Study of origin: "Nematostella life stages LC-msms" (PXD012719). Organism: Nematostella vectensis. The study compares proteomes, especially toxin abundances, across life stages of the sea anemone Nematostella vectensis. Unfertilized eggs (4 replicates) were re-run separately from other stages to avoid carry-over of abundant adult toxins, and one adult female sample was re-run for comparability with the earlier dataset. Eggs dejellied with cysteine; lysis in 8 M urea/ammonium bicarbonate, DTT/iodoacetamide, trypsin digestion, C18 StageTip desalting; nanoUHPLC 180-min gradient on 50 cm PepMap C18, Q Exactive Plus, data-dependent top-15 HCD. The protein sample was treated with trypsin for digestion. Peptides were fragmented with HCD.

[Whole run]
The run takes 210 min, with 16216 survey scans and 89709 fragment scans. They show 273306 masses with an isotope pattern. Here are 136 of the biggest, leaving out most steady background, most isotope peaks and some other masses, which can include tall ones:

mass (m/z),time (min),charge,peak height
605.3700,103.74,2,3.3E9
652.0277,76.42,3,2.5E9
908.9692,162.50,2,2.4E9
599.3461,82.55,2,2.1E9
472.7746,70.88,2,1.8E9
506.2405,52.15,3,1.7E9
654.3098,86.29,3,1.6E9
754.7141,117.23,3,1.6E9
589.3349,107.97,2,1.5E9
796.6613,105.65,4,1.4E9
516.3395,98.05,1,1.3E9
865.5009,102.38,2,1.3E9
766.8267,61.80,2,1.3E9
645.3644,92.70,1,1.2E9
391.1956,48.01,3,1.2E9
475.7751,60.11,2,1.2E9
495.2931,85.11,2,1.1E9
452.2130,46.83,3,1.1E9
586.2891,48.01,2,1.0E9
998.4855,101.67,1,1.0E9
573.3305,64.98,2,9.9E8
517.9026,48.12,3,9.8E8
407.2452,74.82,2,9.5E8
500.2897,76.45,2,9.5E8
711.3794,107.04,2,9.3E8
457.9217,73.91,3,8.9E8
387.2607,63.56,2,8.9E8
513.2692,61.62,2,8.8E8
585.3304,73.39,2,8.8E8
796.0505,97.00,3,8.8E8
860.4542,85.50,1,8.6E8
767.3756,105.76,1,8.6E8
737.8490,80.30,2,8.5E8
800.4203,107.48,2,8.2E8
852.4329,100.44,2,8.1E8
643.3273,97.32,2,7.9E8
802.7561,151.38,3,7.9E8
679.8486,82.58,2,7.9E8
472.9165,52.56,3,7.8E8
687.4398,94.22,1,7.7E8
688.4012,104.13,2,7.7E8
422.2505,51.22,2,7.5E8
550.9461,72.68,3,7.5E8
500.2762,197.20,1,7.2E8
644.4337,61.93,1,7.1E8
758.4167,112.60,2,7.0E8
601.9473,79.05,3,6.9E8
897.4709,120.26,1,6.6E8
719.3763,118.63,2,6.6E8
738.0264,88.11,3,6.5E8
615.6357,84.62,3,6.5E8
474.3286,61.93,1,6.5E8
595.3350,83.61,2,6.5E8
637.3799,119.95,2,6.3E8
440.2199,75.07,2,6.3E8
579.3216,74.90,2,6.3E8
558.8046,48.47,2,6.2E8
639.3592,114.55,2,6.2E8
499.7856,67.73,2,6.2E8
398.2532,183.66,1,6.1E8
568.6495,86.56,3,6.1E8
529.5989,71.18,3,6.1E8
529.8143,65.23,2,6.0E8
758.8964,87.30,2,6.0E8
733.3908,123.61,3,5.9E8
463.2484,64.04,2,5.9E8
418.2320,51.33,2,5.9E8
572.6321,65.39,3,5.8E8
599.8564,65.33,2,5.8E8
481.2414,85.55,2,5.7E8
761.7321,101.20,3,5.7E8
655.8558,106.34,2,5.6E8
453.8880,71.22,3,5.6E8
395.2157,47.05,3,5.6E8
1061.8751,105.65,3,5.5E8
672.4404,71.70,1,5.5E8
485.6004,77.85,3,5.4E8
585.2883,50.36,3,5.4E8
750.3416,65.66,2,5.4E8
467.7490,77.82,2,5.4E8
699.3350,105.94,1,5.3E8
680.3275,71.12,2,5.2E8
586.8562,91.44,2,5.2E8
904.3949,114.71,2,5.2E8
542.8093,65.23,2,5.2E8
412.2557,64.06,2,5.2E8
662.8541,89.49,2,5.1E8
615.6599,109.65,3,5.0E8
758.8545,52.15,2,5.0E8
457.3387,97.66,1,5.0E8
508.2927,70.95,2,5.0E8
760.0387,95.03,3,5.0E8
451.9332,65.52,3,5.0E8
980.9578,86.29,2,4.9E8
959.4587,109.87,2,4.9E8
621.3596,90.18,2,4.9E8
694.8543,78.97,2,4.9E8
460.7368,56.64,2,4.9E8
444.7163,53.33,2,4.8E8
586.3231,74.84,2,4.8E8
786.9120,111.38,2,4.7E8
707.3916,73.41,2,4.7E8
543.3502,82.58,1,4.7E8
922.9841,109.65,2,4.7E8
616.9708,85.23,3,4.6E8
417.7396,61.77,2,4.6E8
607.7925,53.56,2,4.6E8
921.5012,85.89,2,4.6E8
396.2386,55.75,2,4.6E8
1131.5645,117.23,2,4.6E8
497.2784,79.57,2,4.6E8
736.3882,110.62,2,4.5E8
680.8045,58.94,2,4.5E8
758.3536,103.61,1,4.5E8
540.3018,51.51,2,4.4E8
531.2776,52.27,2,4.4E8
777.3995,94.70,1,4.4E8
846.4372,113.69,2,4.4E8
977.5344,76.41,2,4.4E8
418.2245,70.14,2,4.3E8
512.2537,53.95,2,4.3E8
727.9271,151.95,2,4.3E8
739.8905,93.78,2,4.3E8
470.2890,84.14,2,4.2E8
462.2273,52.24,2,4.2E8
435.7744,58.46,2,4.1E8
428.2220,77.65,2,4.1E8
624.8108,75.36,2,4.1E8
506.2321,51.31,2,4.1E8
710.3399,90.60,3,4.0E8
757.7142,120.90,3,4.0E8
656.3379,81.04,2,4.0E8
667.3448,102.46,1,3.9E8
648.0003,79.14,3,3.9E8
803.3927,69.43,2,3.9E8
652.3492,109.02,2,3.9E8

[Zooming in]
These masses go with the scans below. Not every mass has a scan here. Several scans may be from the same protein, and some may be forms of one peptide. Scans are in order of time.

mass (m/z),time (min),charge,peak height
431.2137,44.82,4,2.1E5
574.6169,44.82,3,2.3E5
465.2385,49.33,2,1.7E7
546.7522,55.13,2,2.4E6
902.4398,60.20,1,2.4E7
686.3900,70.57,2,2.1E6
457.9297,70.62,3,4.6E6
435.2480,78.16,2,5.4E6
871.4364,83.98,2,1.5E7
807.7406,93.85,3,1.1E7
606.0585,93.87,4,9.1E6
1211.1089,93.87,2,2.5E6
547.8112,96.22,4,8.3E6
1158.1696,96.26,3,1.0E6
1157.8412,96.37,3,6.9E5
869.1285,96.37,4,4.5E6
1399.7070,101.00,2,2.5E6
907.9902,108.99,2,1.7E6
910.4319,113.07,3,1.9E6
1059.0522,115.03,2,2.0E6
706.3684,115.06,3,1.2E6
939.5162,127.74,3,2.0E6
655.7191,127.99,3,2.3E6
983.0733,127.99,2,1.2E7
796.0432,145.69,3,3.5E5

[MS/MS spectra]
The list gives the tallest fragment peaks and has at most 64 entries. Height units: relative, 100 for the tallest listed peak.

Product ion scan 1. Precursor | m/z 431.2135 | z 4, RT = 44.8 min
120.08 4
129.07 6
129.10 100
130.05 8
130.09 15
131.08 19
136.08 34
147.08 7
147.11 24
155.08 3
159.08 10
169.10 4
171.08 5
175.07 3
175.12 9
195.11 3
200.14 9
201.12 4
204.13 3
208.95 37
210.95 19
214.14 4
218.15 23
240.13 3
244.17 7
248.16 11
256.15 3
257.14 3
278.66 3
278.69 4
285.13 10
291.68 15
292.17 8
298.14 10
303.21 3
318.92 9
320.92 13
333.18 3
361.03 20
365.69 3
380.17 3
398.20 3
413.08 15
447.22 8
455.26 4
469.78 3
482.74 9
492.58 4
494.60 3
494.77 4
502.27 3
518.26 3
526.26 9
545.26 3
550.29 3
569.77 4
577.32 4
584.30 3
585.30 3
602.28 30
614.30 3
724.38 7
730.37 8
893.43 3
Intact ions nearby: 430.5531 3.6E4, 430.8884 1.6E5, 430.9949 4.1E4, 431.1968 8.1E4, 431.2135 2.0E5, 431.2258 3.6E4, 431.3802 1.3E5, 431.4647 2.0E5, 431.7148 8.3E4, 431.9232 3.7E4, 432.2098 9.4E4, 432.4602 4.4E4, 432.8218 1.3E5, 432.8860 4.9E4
Peptide: SAKPAESSAYKGPDDAK
Certainty: near certain
Protein: Protein kinase domain-containing protein (NEMVEDRAFT_v1g109636, A7S933)
Annotated peaks:
129.10,y1-H2O
130.09,y1-NH3
131.08,a2
136.08,Imm-Y
147.11,y1
159.08,b2
200.14,y2-H2O
201.12,y2-NH3
218.15,y2
298.14,int(PAE)
333.18,y3
365.69,y7 2+
398.20,int(KGPD)
447.22,y8 2+
455.26,b5
482.74,y9 2+
526.26,y10 2+
545.26,y5
569.77,y11 2+
584.30,b6
602.28,y6
730.37,y7
893.43,y8

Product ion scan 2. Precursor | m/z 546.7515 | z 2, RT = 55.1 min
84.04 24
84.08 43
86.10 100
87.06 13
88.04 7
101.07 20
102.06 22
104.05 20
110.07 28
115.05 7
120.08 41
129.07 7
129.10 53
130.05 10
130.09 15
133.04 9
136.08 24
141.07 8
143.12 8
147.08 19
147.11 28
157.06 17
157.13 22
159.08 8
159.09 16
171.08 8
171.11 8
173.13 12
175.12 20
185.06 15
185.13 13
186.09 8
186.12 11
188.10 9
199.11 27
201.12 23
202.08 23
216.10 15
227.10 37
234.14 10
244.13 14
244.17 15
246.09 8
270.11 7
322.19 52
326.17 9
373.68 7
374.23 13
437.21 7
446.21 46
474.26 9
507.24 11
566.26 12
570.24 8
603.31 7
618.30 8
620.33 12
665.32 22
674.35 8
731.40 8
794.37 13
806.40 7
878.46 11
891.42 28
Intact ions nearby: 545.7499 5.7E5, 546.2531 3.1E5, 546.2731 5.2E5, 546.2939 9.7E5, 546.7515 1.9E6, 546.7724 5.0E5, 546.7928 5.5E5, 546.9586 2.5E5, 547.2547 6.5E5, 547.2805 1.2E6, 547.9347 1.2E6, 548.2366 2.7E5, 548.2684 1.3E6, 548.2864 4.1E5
Peptide: SNPEVEDFR
Certainty: near certain
Protein: Sec1 family domain-containing protein 1 (NEMVEDRAFT_v1g193946, A7SV88)
Annotated peaks:
84.04,Imm-E-H2O
87.06,Imm-N
88.04,Imm-D
102.06,Imm-E
120.08,Imm-F
175.12,y1
185.06,b2-NH3
202.08,b2
322.19,y2
326.17,int(PEV)
437.21,y3
446.21,y7 2+
566.26,y4
570.24,int(PEVED)
665.32,y5
794.37,y6
891.42,y7

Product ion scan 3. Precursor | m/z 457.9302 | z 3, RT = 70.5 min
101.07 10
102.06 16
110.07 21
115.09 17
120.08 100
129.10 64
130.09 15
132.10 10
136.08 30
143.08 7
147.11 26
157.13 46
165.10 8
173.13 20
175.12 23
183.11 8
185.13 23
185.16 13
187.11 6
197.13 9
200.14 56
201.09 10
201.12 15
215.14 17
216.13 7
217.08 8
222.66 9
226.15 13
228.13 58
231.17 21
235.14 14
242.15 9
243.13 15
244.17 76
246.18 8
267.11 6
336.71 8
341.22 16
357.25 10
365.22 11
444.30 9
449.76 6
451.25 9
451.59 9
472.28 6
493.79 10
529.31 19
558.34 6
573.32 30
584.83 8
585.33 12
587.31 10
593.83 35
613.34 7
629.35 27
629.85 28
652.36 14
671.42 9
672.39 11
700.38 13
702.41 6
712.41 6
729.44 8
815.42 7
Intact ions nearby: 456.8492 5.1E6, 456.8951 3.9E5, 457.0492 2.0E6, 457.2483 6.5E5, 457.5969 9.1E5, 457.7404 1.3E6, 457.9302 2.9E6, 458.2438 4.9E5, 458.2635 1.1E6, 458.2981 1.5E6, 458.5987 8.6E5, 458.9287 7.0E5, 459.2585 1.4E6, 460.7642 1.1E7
Peptide: LSKEELVSEIPK
Certainty: near certain
Protein: D-3-phosphoglycerate dehydrogenase (NEMVEDRAFT_v1g170150, A7SFV8)
Annotated peaks:
102.06,Imm-E
129.10,y1-H2O
130.09,y1-NH3
147.11,y1
173.13,a2
183.11,b2-H2O
201.12,b2
226.15,y2-H2O
244.17,y2
357.25,y3
573.32,y5
587.31,b5
613.34,b11 2+
629.85,y11 2+
672.39,y6
700.38,b6

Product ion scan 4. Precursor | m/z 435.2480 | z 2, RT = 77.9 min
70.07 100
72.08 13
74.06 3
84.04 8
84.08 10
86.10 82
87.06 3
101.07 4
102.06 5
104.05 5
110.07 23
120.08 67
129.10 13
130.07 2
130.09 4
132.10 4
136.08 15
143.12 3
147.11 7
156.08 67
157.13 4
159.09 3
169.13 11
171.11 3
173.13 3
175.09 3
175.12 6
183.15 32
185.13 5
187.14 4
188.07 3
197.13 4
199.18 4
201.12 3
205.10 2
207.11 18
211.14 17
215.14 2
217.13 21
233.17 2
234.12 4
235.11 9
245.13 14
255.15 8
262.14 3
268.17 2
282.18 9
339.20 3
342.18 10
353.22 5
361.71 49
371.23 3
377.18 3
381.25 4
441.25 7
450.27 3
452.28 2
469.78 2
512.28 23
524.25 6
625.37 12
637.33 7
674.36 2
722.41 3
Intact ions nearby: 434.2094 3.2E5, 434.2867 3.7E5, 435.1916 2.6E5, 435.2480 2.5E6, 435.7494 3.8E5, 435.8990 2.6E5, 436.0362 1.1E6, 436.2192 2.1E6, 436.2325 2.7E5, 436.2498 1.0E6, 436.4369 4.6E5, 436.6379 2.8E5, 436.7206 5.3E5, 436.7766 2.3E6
Peptide: FPLAVSVH
Certainty: near certain
Protein: D-3-phosphoglycerate dehydrogenase (NEMVEDRAFT_v1g170150, A7SFV8)
Annotated peaks:
70.07,Imm-P
72.08,Imm-V
86.10,Imm-L/I
110.07,Imm-H
120.08,Imm-F
143.12,int(AV-CO)
156.08,y1
157.13,int(LA-CO)
171.11,int(AV)
183.15,int(PL-CO)
185.13,int(LA)
211.14,int(PL)
217.13,a2
245.13,b2
255.15,y2
282.18,int(PLA)
342.18,y3
361.71,y7 2+
371.23,int(LAVS)
381.25,int(PLAV)
441.25,y4
512.28,y5
625.37,y6

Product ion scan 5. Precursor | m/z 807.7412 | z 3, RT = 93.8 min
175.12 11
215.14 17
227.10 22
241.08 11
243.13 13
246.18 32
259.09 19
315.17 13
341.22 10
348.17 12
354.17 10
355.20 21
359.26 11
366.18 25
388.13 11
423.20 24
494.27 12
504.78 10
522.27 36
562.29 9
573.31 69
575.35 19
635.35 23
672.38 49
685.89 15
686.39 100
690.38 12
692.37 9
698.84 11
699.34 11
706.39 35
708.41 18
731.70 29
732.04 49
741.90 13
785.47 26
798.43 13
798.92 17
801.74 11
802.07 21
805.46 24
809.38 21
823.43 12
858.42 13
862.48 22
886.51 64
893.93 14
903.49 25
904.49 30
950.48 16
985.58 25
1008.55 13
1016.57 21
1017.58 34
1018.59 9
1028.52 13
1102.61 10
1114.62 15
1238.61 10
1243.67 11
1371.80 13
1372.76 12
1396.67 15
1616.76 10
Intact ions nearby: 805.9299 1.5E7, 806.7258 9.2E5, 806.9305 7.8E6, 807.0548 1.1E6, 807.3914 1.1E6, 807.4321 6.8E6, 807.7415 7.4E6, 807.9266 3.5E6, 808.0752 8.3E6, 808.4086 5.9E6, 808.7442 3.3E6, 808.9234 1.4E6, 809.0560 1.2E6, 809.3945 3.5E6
Peptide: LDHGVLAVGYGTDDGKDYWLVK
Certainty: near certain
Protein: Cathepsin L (NEMVEDRAFT_v1g181181, A7RRL9)
Annotated peaks:
246.18,y2
341.22,int(GVLA)
348.17,b3-H2O
359.26,y3
366.18,b3
423.20,b4
494.27,a5
504.78,y8 2+
522.27,b5
562.29,y9 2+
635.35,b6
698.84,y12 2+
699.34,y12 2+ 13C
706.39,b7
708.41,y5
731.70,y20 3+
732.04,y20 3+ 13C
801.74,p-H2O 3+
802.07,p-NH3 3+
805.46,b8
823.43,y6
858.42,y15 2+
862.48,b9
893.93,y16 2+
950.48,y17 2+
1008.55,y8
1028.52,y19 2+
1238.61,y10
1396.67,y12
1616.76,y14

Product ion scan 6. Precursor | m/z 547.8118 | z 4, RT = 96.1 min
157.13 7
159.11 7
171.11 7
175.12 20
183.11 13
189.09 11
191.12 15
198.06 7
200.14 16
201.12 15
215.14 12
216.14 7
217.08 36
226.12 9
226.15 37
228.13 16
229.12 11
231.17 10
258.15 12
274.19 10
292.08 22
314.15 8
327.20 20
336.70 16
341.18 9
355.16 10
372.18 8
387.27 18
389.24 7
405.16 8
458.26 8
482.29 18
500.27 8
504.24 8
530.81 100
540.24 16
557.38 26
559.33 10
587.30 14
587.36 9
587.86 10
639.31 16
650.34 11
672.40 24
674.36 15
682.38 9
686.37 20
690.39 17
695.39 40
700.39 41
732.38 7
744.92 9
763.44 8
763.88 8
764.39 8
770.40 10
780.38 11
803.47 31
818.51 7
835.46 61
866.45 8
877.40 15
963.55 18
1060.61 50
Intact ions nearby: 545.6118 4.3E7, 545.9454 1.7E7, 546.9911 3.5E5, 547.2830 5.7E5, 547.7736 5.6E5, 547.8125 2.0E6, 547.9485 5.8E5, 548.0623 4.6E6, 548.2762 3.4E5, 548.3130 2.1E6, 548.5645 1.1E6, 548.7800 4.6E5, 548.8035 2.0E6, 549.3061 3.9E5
Against scan 3, the neutral mass is about 816.45 Da heavier. Shared peaks include scan 3's b2, b5 and b6. Shifted by that mass: scan 3's y1 to 963.55 (y8 here), y2 to 1060.61 (y9 here).
Peptide: LSKEELVSEIPKYDGLIVR
Certainty: near certain
Protein: D-3-phosphoglycerate dehydrogenase (NEMVEDRAFT_v1g170150, A7SFV8)
Annotated peaks:
171.11,int(GL)
175.12,y1
183.11,b2-H2O
189.09,int(SE-CO)
201.12,b2
216.14,int(SK)
217.08,int(SE)
226.15,int(PK)
258.15,int(KE)
274.19,y2
336.70,y6 2+
372.18,int(EEL)
387.27,y3
458.26,b4
482.29,y8 2+
500.27,int(KEEL)
504.24,int(PKYD)
530.81,y9 2+
557.38,y5
587.30,b5
587.36,y10 2+
672.40,y6
682.38,b6-H2O
695.39,y12 2+
700.39,b6
744.92,y13 2+
835.46,y7
963.55,y8
1060.61,y9

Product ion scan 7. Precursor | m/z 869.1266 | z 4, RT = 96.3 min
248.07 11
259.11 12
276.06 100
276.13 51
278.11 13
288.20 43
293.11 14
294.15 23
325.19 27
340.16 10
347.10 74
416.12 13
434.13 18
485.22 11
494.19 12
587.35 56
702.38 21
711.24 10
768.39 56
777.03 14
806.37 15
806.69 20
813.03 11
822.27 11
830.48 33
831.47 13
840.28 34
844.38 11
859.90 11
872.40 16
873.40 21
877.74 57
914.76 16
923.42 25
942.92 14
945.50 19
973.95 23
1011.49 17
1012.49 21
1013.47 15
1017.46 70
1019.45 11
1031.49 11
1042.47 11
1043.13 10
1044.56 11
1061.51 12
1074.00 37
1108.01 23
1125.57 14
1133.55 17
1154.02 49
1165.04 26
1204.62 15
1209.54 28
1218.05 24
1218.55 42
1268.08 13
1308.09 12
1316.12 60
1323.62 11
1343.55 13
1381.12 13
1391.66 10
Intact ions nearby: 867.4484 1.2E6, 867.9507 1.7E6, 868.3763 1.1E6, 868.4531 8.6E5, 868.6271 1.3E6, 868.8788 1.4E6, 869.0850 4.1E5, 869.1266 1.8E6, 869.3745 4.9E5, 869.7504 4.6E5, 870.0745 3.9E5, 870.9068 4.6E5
Peptide: C(+57.02)DASGGYEPVQC(+57.02)LSTTGHC(+57.02)WC(+57.02)VDKDGIEIR as its M+3 isotope
Certainty: likely
Close rivals: C(+57.02)DASGGYEPVQ(+0.98)C(+57.02)LSTTGHC(+57.02)WC(+57.02)VDKDGIEIR as its M+2 isotope [long shot]
A deamidated peptide is hard to tell from a heavier isotope of the unmodified one.
Protein: Thyroglobulin type-1 domain-containing protein (NEMVEDRAFT_v1g107313, A7S7C3)
Annotated peaks, assuming the first:
248.07,a2
276.06,b2
278.11,int(GGY)
288.20,y2
293.11,int(YE)
325.19,int(PVQ)
347.10,b3
416.12,b4-H2O
434.13,b4
485.22,int(PVQC(+57.02))
587.35,y5
702.38,y6
711.24,b7
822.27,b8-H2O
830.48,y7
840.28,b8
844.38,y13 2+
877.74,y22 3+
923.42,y15 2+
945.50,y8
973.95,y16 2+
1017.46,y17 2+
1044.56,y9
1074.00,y18 2+
1154.02,y19 2+
1209.54,y20-NH3 2+
1218.05,y20 2+
1218.55,y20 2+ 13C
1316.12,y22 2+

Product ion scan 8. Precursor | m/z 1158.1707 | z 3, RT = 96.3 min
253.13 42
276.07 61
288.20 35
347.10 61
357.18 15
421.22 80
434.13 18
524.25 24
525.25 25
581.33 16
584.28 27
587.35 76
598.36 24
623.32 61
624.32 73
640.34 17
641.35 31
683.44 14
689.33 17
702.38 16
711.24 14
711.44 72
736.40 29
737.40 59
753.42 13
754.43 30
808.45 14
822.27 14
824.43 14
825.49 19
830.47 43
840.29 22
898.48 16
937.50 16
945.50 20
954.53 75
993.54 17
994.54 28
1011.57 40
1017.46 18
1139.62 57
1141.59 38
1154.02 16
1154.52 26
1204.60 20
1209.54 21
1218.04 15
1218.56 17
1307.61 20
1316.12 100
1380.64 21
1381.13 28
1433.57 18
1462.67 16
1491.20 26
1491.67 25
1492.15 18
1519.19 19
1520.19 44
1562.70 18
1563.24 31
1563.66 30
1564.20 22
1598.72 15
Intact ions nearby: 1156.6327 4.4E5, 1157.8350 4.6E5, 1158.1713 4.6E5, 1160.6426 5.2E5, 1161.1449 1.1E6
Peptide: C(+57.02)DASGGYEPVQC(+57.02)LSTTGHC(+57.02)WC(+57.02)VDKDGIEIR as its M+2 isotope
Certainty: very likely
Protein: Thyroglobulin type-1 domain-containing protein (NEMVEDRAFT_v1g107313, A7S7C3)
Annotated peaks:
276.07,b2
288.20,y2
347.10,b3
434.13,b4
587.35,y5
702.38,y6
711.24,b7
822.27,b8-H2O
830.47,y7
840.29,b8
945.50,y8
1017.46,y17 2+
1154.02,y19 2+
1154.52,y19 2+ 13C
1204.60,y10
1209.54,y20-NH3 2+
1218.04,y20 2+
1307.61,y22-NH3 2+
1316.12,y22 2+
1380.64,y23 2+
1433.57,b25-H2O 2+
1519.19,y26 2+
1562.70,y27 2+

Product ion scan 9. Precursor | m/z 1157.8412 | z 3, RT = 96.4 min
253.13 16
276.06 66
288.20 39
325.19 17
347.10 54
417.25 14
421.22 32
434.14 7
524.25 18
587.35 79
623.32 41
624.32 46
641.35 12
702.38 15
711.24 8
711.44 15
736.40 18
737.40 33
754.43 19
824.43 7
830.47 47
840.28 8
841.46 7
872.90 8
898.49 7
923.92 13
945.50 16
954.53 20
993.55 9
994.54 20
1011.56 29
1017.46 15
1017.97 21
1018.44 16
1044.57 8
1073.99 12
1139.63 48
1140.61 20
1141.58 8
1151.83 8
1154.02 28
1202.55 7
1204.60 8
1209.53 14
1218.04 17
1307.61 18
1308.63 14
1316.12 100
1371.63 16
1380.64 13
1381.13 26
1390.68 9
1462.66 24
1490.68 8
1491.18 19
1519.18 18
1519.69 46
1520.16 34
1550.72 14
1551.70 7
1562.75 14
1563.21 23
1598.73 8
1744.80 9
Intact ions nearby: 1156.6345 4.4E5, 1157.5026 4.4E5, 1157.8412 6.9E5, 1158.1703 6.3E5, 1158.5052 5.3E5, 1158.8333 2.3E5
Peptide: C(+57.02)DASGGYEPVQC(+57.02)LSTTGHC(+57.02)WC(+57.02)VDKDGIEIR as its M+1 isotope
Certainty: near certain
Protein: Thyroglobulin type-1 domain-containing protein (NEMVEDRAFT_v1g107313, A7S7C3)
Annotated peaks:
276.06,b2
288.20,y2
325.19,int(PVQ)
347.10,b3
417.25,y3
434.14,b4
587.35,y5
702.38,y6
711.24,b7
830.47,y7
840.28,b8
872.90,y14 2+
945.50,y8
1017.46,y17 2+
1017.97,y17 2+ 13C
1044.57,y9
1073.99,y18 2+
1151.83,p-NH3 3+
1154.02,y19 2+
1204.60,y10
1209.53,y20-NH3 2+
1218.04,y20 2+
1307.61,y22-NH3 2+
1316.12,y22 2+
1371.63,y23-H2O 2+
1380.64,y23 2+
1381.13,y23 2+ 13C
1390.68,y11
1490.68,y25 2+
1491.18,y25 2+ 13C
1519.18,y26 2+
1519.69,y26 2+ 13C
1550.72,y12
1744.80,y14

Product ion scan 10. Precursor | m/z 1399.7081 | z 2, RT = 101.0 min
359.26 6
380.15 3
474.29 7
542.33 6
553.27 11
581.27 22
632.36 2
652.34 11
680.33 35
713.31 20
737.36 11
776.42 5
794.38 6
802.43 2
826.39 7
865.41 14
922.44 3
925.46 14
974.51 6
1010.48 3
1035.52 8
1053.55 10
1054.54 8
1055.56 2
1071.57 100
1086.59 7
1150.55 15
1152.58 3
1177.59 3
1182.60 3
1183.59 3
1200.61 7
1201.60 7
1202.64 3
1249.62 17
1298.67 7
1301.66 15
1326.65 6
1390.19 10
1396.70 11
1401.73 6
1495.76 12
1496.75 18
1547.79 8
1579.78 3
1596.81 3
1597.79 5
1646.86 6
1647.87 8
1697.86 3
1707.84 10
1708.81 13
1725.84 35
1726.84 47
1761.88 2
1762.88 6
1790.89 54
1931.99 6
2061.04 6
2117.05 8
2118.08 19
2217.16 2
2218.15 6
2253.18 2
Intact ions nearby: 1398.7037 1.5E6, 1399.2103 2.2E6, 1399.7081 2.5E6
Peptide: GLESGHVGGAGLDVFVTEPPTGSSADLVK as its M+2 isotope
Certainty: near certain
Protein: D-3-phosphoglycerate dehydrogenase (NEMVEDRAFT_v1g170150, A7SFV8)
Annotated peaks:
359.26,y3
474.29,y4
553.27,a6
581.27,b6
632.36,y6
652.34,a7
680.33,b7
737.36,b8
776.42,y8
794.38,b9
865.41,b10
922.44,b11
974.51,y10
1035.52,b12
1053.55,y11-H2O
1054.54,y11-NH3
1071.57,y11
1150.55,b13
1182.60,y12-H2O
1183.59,y12-NH3
1200.61,y12
1201.60,y12 13C
1249.62,b14
1301.66,y13
1390.19,p-NH3 2+
1396.70,b15
1495.76,b16
1496.75,b16 13C
1547.79,y15
1596.81,b17
1646.86,y16
1647.87,y16 13C
1697.86,a18
1707.84,b18-H2O
1725.84,b18
1726.84,b18 13C
1761.88,y17
1762.88,y17 13C
1931.99,y19
2117.05,y22

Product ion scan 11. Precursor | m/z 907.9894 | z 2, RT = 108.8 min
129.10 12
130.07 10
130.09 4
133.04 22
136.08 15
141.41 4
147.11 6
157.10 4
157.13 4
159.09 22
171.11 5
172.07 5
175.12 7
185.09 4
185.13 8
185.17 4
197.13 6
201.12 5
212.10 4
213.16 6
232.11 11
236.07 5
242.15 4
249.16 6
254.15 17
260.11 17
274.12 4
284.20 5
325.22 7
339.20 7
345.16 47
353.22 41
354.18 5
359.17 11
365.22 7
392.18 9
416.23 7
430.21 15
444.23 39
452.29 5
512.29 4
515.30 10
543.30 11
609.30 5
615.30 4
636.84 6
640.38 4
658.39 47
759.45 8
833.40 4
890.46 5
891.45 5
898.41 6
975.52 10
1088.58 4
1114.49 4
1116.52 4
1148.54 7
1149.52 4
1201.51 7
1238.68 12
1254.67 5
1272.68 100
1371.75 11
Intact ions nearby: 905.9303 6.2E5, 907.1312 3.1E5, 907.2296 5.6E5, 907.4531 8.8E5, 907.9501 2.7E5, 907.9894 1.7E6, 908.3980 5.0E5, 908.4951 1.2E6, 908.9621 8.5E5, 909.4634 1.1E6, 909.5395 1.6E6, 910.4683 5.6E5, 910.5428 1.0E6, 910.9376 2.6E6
Peptide: ALC(+57.02)VVPSLSETPPVFAK
Certainty: near certain
Protein: ENTH domain-containing protein (NEMVEDRAFT_v1g172080, A7SM92)
Annotated peaks:
129.10,y1-H2O
130.09,y1-NH3
133.04,Imm-C(cam)
147.11,y1
157.10,int(PS-CO)
157.13,a2
185.09,int(PS)
185.13,b2
197.13,int(VP)
201.12,y2-NH3
232.11,int(C(+57.02)V-CO)
260.11,int(C(+57.02)V)
274.12,int(LC(+57.02))
345.16,b3
359.17,int(C(+57.02)VV)
365.22,y3
416.23,a4
444.23,b4
512.29,int(PPVFA)
515.30,a5
543.30,b5
615.30,int(PSLSET)
636.84,y12 2+
658.39,y6
975.52,y9
1254.67,y12-H2O
1272.68,y12
1371.75,y13

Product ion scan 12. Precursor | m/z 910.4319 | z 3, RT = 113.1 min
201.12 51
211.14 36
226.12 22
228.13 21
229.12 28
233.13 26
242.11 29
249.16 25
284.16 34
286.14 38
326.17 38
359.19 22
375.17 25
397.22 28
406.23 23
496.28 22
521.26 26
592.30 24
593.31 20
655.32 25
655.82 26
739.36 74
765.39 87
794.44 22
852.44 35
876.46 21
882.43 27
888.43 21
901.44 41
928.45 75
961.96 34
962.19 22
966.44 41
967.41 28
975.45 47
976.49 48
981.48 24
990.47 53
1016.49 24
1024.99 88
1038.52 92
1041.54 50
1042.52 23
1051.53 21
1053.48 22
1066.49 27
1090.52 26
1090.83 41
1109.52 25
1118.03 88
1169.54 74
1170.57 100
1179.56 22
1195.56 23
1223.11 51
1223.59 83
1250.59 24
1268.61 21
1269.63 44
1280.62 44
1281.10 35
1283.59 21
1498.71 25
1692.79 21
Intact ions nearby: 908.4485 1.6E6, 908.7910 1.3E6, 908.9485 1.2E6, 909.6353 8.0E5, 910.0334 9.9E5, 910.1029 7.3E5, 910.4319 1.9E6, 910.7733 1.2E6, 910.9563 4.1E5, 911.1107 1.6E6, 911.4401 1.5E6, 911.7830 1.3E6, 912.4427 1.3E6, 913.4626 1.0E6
Peptide: LKNVMGIDESNEEVMGEIFADSTAK as its M+2 isotope
Certainty: long shot
Close rivals: LKNVMGIDESN(+0.98)EEVMGEIFADSTAK as its M+1 isotope [long shot]; LKN(+0.98)VMGIDESNEEVMGEIFADSTAK as its M+1 isotope [long shot]
A deamidated peptide is hard to tell from a heavier isotope of the unmodified one.
Protein: Sec1 family domain-containing protein 1 (NEMVEDRAFT_v1g193946, A7SV88)
Annotated peaks, assuming the first:
201.12,y2-NH3
406.23,y4
521.26,y5
592.30,y6
739.36,y7
852.44,y8
981.48,y9
1038.52,y10
1169.54,y11
1250.59,y12-H2O
1268.61,y12

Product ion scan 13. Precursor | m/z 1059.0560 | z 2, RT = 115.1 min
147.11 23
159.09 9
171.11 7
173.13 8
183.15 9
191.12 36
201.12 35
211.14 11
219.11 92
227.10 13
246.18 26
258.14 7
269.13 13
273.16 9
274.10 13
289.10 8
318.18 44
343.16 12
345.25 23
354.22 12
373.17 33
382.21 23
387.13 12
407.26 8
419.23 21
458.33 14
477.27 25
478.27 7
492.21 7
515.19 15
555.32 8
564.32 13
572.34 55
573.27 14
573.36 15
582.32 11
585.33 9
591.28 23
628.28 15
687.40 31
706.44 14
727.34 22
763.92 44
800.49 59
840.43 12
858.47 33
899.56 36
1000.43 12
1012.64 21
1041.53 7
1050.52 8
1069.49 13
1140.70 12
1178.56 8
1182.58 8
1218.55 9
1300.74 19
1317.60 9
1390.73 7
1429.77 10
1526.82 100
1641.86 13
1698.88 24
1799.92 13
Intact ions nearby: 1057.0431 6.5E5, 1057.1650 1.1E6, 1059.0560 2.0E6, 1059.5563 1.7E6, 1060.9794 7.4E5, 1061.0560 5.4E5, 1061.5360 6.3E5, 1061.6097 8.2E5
Peptide: AFVTGDPEC(+57.02)QLVLNDIVVK
Certainty: near certain
Protein: MHD domain-containing protein (NEMVEDRAFT_v1g94203, A7RUX4)
Annotated peaks:
147.11,y1
173.13,int(VT-CO)
191.12,a2
201.12,int(VT)
219.11,b2
227.10,int(PE)
246.18,y2
258.14,int(VTG)
289.10,int(C(+57.02)Q)
318.18,b3
343.16,int(LND)
345.25,y3
373.17,int(VTGD)
387.13,int(PEC(+57.02))
419.23,b4
458.33,y4
515.19,int(PEC(+57.02)Q)
573.27,b6-H2O
573.36,y5
591.28,b6
628.28,int(PEC(+57.02)QL)
687.40,y6
763.92,y13 2+
800.49,y7
899.56,y8
1012.64,y9
1140.70,y10
1218.55,b11
1300.74,y11
1317.60,b12
1429.77,y12
1526.82,y13
1641.86,y14
1698.88,y15
1799.92,y16

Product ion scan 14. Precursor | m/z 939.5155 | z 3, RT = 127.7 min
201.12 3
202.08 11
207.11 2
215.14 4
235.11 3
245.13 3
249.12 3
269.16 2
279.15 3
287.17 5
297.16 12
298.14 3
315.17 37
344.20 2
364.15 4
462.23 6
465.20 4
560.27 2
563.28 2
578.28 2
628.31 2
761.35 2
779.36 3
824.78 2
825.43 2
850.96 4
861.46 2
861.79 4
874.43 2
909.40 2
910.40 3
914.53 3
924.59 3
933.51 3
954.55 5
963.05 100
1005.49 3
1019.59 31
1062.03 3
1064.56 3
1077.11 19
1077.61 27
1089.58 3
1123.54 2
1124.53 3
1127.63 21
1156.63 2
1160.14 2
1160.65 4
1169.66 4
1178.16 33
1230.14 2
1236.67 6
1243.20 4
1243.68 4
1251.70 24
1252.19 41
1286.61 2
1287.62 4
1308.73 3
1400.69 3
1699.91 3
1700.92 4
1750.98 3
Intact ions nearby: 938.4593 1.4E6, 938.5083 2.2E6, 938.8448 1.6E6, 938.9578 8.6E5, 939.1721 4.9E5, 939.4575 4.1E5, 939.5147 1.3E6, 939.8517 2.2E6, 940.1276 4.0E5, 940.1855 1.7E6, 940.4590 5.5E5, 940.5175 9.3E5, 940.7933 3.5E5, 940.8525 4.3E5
Peptide: NSLFTTDIPSGQISFQRPVLVILDR
Certainty: very likely
Protein: Sec1 family domain-containing protein 1 (NEMVEDRAFT_v1g193946, A7SV88)
Annotated peaks:
201.12,int(SL)
202.08,b2
207.11,int(SF-CO)
235.11,int(SF)
249.12,int(FT)
287.17,a3
297.16,b3-H2O
298.14,b3-NH3
315.17,b3
462.23,b4
465.20,int(FTTD)
563.28,b5
761.35,b7-H2O
779.36,b7
874.43,b8-H2O
914.53,y16 2+
924.59,y8
933.51,p-H2O 3+
954.55,y17-NH3 2+
963.05,y17 2+
1019.59,y18 2+
1077.11,y19 2+
1077.61,y19 2+ 13C
1127.63,y20 2+
1178.16,y21 2+
1251.70,y22 2+
1252.19,y22 2+ 13C

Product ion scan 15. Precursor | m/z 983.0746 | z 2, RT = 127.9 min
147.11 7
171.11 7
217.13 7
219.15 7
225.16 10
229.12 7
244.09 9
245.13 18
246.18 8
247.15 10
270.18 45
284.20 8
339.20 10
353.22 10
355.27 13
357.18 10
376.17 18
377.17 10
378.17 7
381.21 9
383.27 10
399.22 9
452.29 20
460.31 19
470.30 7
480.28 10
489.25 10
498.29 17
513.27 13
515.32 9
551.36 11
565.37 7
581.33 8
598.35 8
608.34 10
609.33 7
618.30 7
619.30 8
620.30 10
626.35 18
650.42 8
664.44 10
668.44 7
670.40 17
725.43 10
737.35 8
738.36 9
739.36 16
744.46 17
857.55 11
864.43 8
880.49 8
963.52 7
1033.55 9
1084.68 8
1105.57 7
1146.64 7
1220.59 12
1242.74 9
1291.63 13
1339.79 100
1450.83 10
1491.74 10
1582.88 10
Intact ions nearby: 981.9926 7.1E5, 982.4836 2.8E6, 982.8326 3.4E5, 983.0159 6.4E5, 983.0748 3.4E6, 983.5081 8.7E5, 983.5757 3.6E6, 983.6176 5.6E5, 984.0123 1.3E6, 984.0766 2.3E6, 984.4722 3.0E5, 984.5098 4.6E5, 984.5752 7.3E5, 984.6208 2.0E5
Peptide: VGLLDQPGTNLINAVTLVK
Certainty: near certain
Protein: D-3-phosphoglycerate dehydrogenase (NEMVEDRAFT_v1g170150, A7SFV8)
Annotated peaks:
147.11,y1
171.11,int(GL)
229.12,int(LD)
244.09,int(DQ)
246.18,y2
270.18,b3
284.20,int(GLL)
355.27,a4
357.18,int(LDQ)
383.27,b4
399.22,int(GLLD)
460.31,y4
480.28,b5-H2O
498.29,b5
598.35,a6
608.34,b6-H2O
626.35,b6
670.40,y13 2+
725.43,y14-H2O 2+
744.46,y7
857.55,y8
1084.68,y10
1242.74,y12
1339.79,y13
1450.83,y14-NH3
1582.88,y15

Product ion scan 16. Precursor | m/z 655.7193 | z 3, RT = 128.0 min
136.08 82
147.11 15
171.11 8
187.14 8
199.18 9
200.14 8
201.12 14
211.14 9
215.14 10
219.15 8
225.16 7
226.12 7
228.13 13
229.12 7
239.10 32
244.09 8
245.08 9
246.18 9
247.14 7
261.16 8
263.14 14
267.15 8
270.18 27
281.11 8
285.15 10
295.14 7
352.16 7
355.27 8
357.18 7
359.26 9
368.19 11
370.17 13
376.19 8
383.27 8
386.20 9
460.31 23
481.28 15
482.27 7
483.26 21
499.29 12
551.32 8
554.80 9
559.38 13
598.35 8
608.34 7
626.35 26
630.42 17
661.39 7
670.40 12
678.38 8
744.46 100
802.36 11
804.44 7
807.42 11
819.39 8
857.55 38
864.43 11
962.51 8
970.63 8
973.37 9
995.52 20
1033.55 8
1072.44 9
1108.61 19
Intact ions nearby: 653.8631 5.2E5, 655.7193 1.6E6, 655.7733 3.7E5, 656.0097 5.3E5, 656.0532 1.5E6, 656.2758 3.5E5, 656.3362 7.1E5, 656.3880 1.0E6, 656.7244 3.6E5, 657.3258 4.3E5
The same neutral mass as scan 15, in a different charge state and at about the same time. Shared peaks include that scan's b4, b6, y1, y2, y4, y7, y8 and y13 2+.
Peptide: VGLLDQPGTNLINAVTLVK
Certainty: near certain
Protein: D-3-phosphoglycerate dehydrogenase (NEMVEDRAFT_v1g170150, A7SFV8)
Annotated peaks:
147.11,y1
171.11,int(GL)
187.14,int(TL-CO)
200.14,int(NL-CO)
201.12,int(VT)
215.14,int(TL)
226.12,int(QP)
228.13,int(NL)
229.12,int(LD)
244.09,int(DQ)
246.18,y2
270.18,b3
285.15,int(NAV)
355.27,a4
357.18,int(LDQ)
359.26,y3
370.17,int(PGTN)
383.27,b4
386.20,int(GTNL)
460.31,y4
483.26,int(PGTNL)
559.38,y5
598.35,a6
608.34,b6-H2O
626.35,b6
630.42,y6
670.40,y13 2+
744.46,y7
857.55,y8
970.63,y9
995.52,b10
1108.61,b11

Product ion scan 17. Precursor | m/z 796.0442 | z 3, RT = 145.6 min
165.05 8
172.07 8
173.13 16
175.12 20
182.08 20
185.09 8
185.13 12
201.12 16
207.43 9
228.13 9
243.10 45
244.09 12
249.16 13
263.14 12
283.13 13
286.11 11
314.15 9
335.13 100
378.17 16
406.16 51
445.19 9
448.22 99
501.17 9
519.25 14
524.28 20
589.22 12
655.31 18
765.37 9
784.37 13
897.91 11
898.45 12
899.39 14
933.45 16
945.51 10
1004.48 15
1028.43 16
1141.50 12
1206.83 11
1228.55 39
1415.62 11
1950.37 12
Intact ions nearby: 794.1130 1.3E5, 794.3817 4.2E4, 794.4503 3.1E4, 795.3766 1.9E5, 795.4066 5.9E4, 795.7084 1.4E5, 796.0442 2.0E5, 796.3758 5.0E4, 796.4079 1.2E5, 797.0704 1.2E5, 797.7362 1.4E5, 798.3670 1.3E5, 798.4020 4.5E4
Peptide: VYDQYLNFISLEDEMFTTR as its M+2 isotope
Certainty: near certain
Protein: Sec1 family domain-containing protein 1 (NEMVEDRAFT_v1g193946, A7SV88)
Annotated peaks:
175.12,y1
263.14,b2
378.17,b3
445.19,int(SLED)
524.28,y4
655.31,y5
784.37,y6
899.39,y7
1028.43,y8
1141.50,y9
1228.55,y10

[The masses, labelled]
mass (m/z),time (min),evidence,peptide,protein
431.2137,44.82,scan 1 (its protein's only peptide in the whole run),SAKPAESSAYKGPDDAK,Protein kinase domain-containing protein (A7S933) (rests on one peptide)
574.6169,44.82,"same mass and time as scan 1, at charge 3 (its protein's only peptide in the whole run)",SAKPAESSAYKGPDDAK,Protein kinase domain-containing protein (A7S933) (rests on one peptide)
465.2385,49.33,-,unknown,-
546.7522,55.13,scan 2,SNPEVEDFR,Sec1 family domain-containing protein 1 (A7SV88)
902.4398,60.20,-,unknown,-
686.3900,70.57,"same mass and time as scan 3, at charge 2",LSKEELVSEIPK,D-3-phosphoglycerate dehydrogenase (A7SFV8)
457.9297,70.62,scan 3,LSKEELVSEIPK,D-3-phosphoglycerate dehydrogenase (A7SFV8)
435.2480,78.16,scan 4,FPLAVSVH,D-3-phosphoglycerate dehydrogenase (A7SFV8)
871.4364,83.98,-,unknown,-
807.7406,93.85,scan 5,LDHGVLAVGYGTDDGKDYWLVK,Cathepsin L (A7RRL9)
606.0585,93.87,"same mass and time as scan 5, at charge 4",LDHGVLAVGYGTDDGKDYWLVK,Cathepsin L (A7RRL9)
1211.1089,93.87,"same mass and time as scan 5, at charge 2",LDHGVLAVGYGTDDGKDYWLVK,Cathepsin L (A7RRL9)
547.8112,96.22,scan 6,LSKEELVSEIPKYDGLIVR,D-3-phosphoglycerate dehydrogenase (A7SFV8)
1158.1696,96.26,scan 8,C(+57.02)DASGGYEPVQC(+57.02)LSTTGHC(+57.02)WC(+57.02)VDKDGIEIR as its M+2 isotope,Thyroglobulin type-1 domain-containing protein (A7S7C3)
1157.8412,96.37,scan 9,C(+57.02)DASGGYEPVQC(+57.02)LSTTGHC(+57.02)WC(+57.02)VDKDGIEIR as its M+1 isotope,Thyroglobulin type-1 domain-containing protein (A7S7C3)
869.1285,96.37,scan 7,C(+57.02)DASGGYEPVQC(+57.02)LSTTGHC(+57.02)WC(+57.02)VDKDGIEIR as its M+3 isotope (uncertain),Thyroglobulin type-1 domain-containing protein (A7S7C3)
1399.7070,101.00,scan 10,GLESGHVGGAGLDVFVTEPPTGSSADLVK as its M+2 isotope,D-3-phosphoglycerate dehydrogenase (A7SFV8)
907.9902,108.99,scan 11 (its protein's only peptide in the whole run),ALC(+57.02)VVPSLSETPPVFAK,ENTH domain-containing protein (A7SM92) (rests on one peptide)
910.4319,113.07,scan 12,LKNVMGIDESNEEVMGEIFADSTAK as its M+2 isotope (uncertain),Sec1 family domain-containing protein 1 (A7SV88)
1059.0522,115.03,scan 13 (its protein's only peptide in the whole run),AFVTGDPEC(+57.02)QLVLNDIVVK,MHD domain-containing protein (A7RUX4) (rests on one peptide)
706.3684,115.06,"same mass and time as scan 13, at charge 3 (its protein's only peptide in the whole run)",AFVTGDPEC(+57.02)QLVLNDIVVK,MHD domain-containing protein (A7RUX4) (rests on one peptide)
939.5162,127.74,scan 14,NSLFTTDIPSGQISFQRPVLVILDR,Sec1 family domain-containing protein 1 (A7SV88)
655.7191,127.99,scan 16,VGLLDQPGTNLINAVTLVK,D-3-phosphoglycerate dehydrogenase (A7SFV8)
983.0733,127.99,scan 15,VGLLDQPGTNLINAVTLVK,D-3-phosphoglycerate dehydrogenase (A7SFV8)
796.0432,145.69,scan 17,VYDQYLNFISLEDEMFTTR as its M+2 isotope,Sec1 family domain-containing protein 1 (A7SV88)

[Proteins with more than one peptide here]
- Scans 2, 12, 14 and 17: 4 peptides of Sec1 family domain-containing protein 1 (NEMVEDRAFT_v1g193946, A7SV88). These scans cover residues 136-154, 228-252, 351-375 and 553-561 of its 640 residues.
- Scans 3, 4, 6, 10, 15 and 16: 5 peptides of D-3-phosphoglycerate dehydrogenase (NEMVEDRAFT_v1g170150, A7SFV8). These scans cover residues 36-54, 248-276, 376-394 and 409-416 of its 487 residues.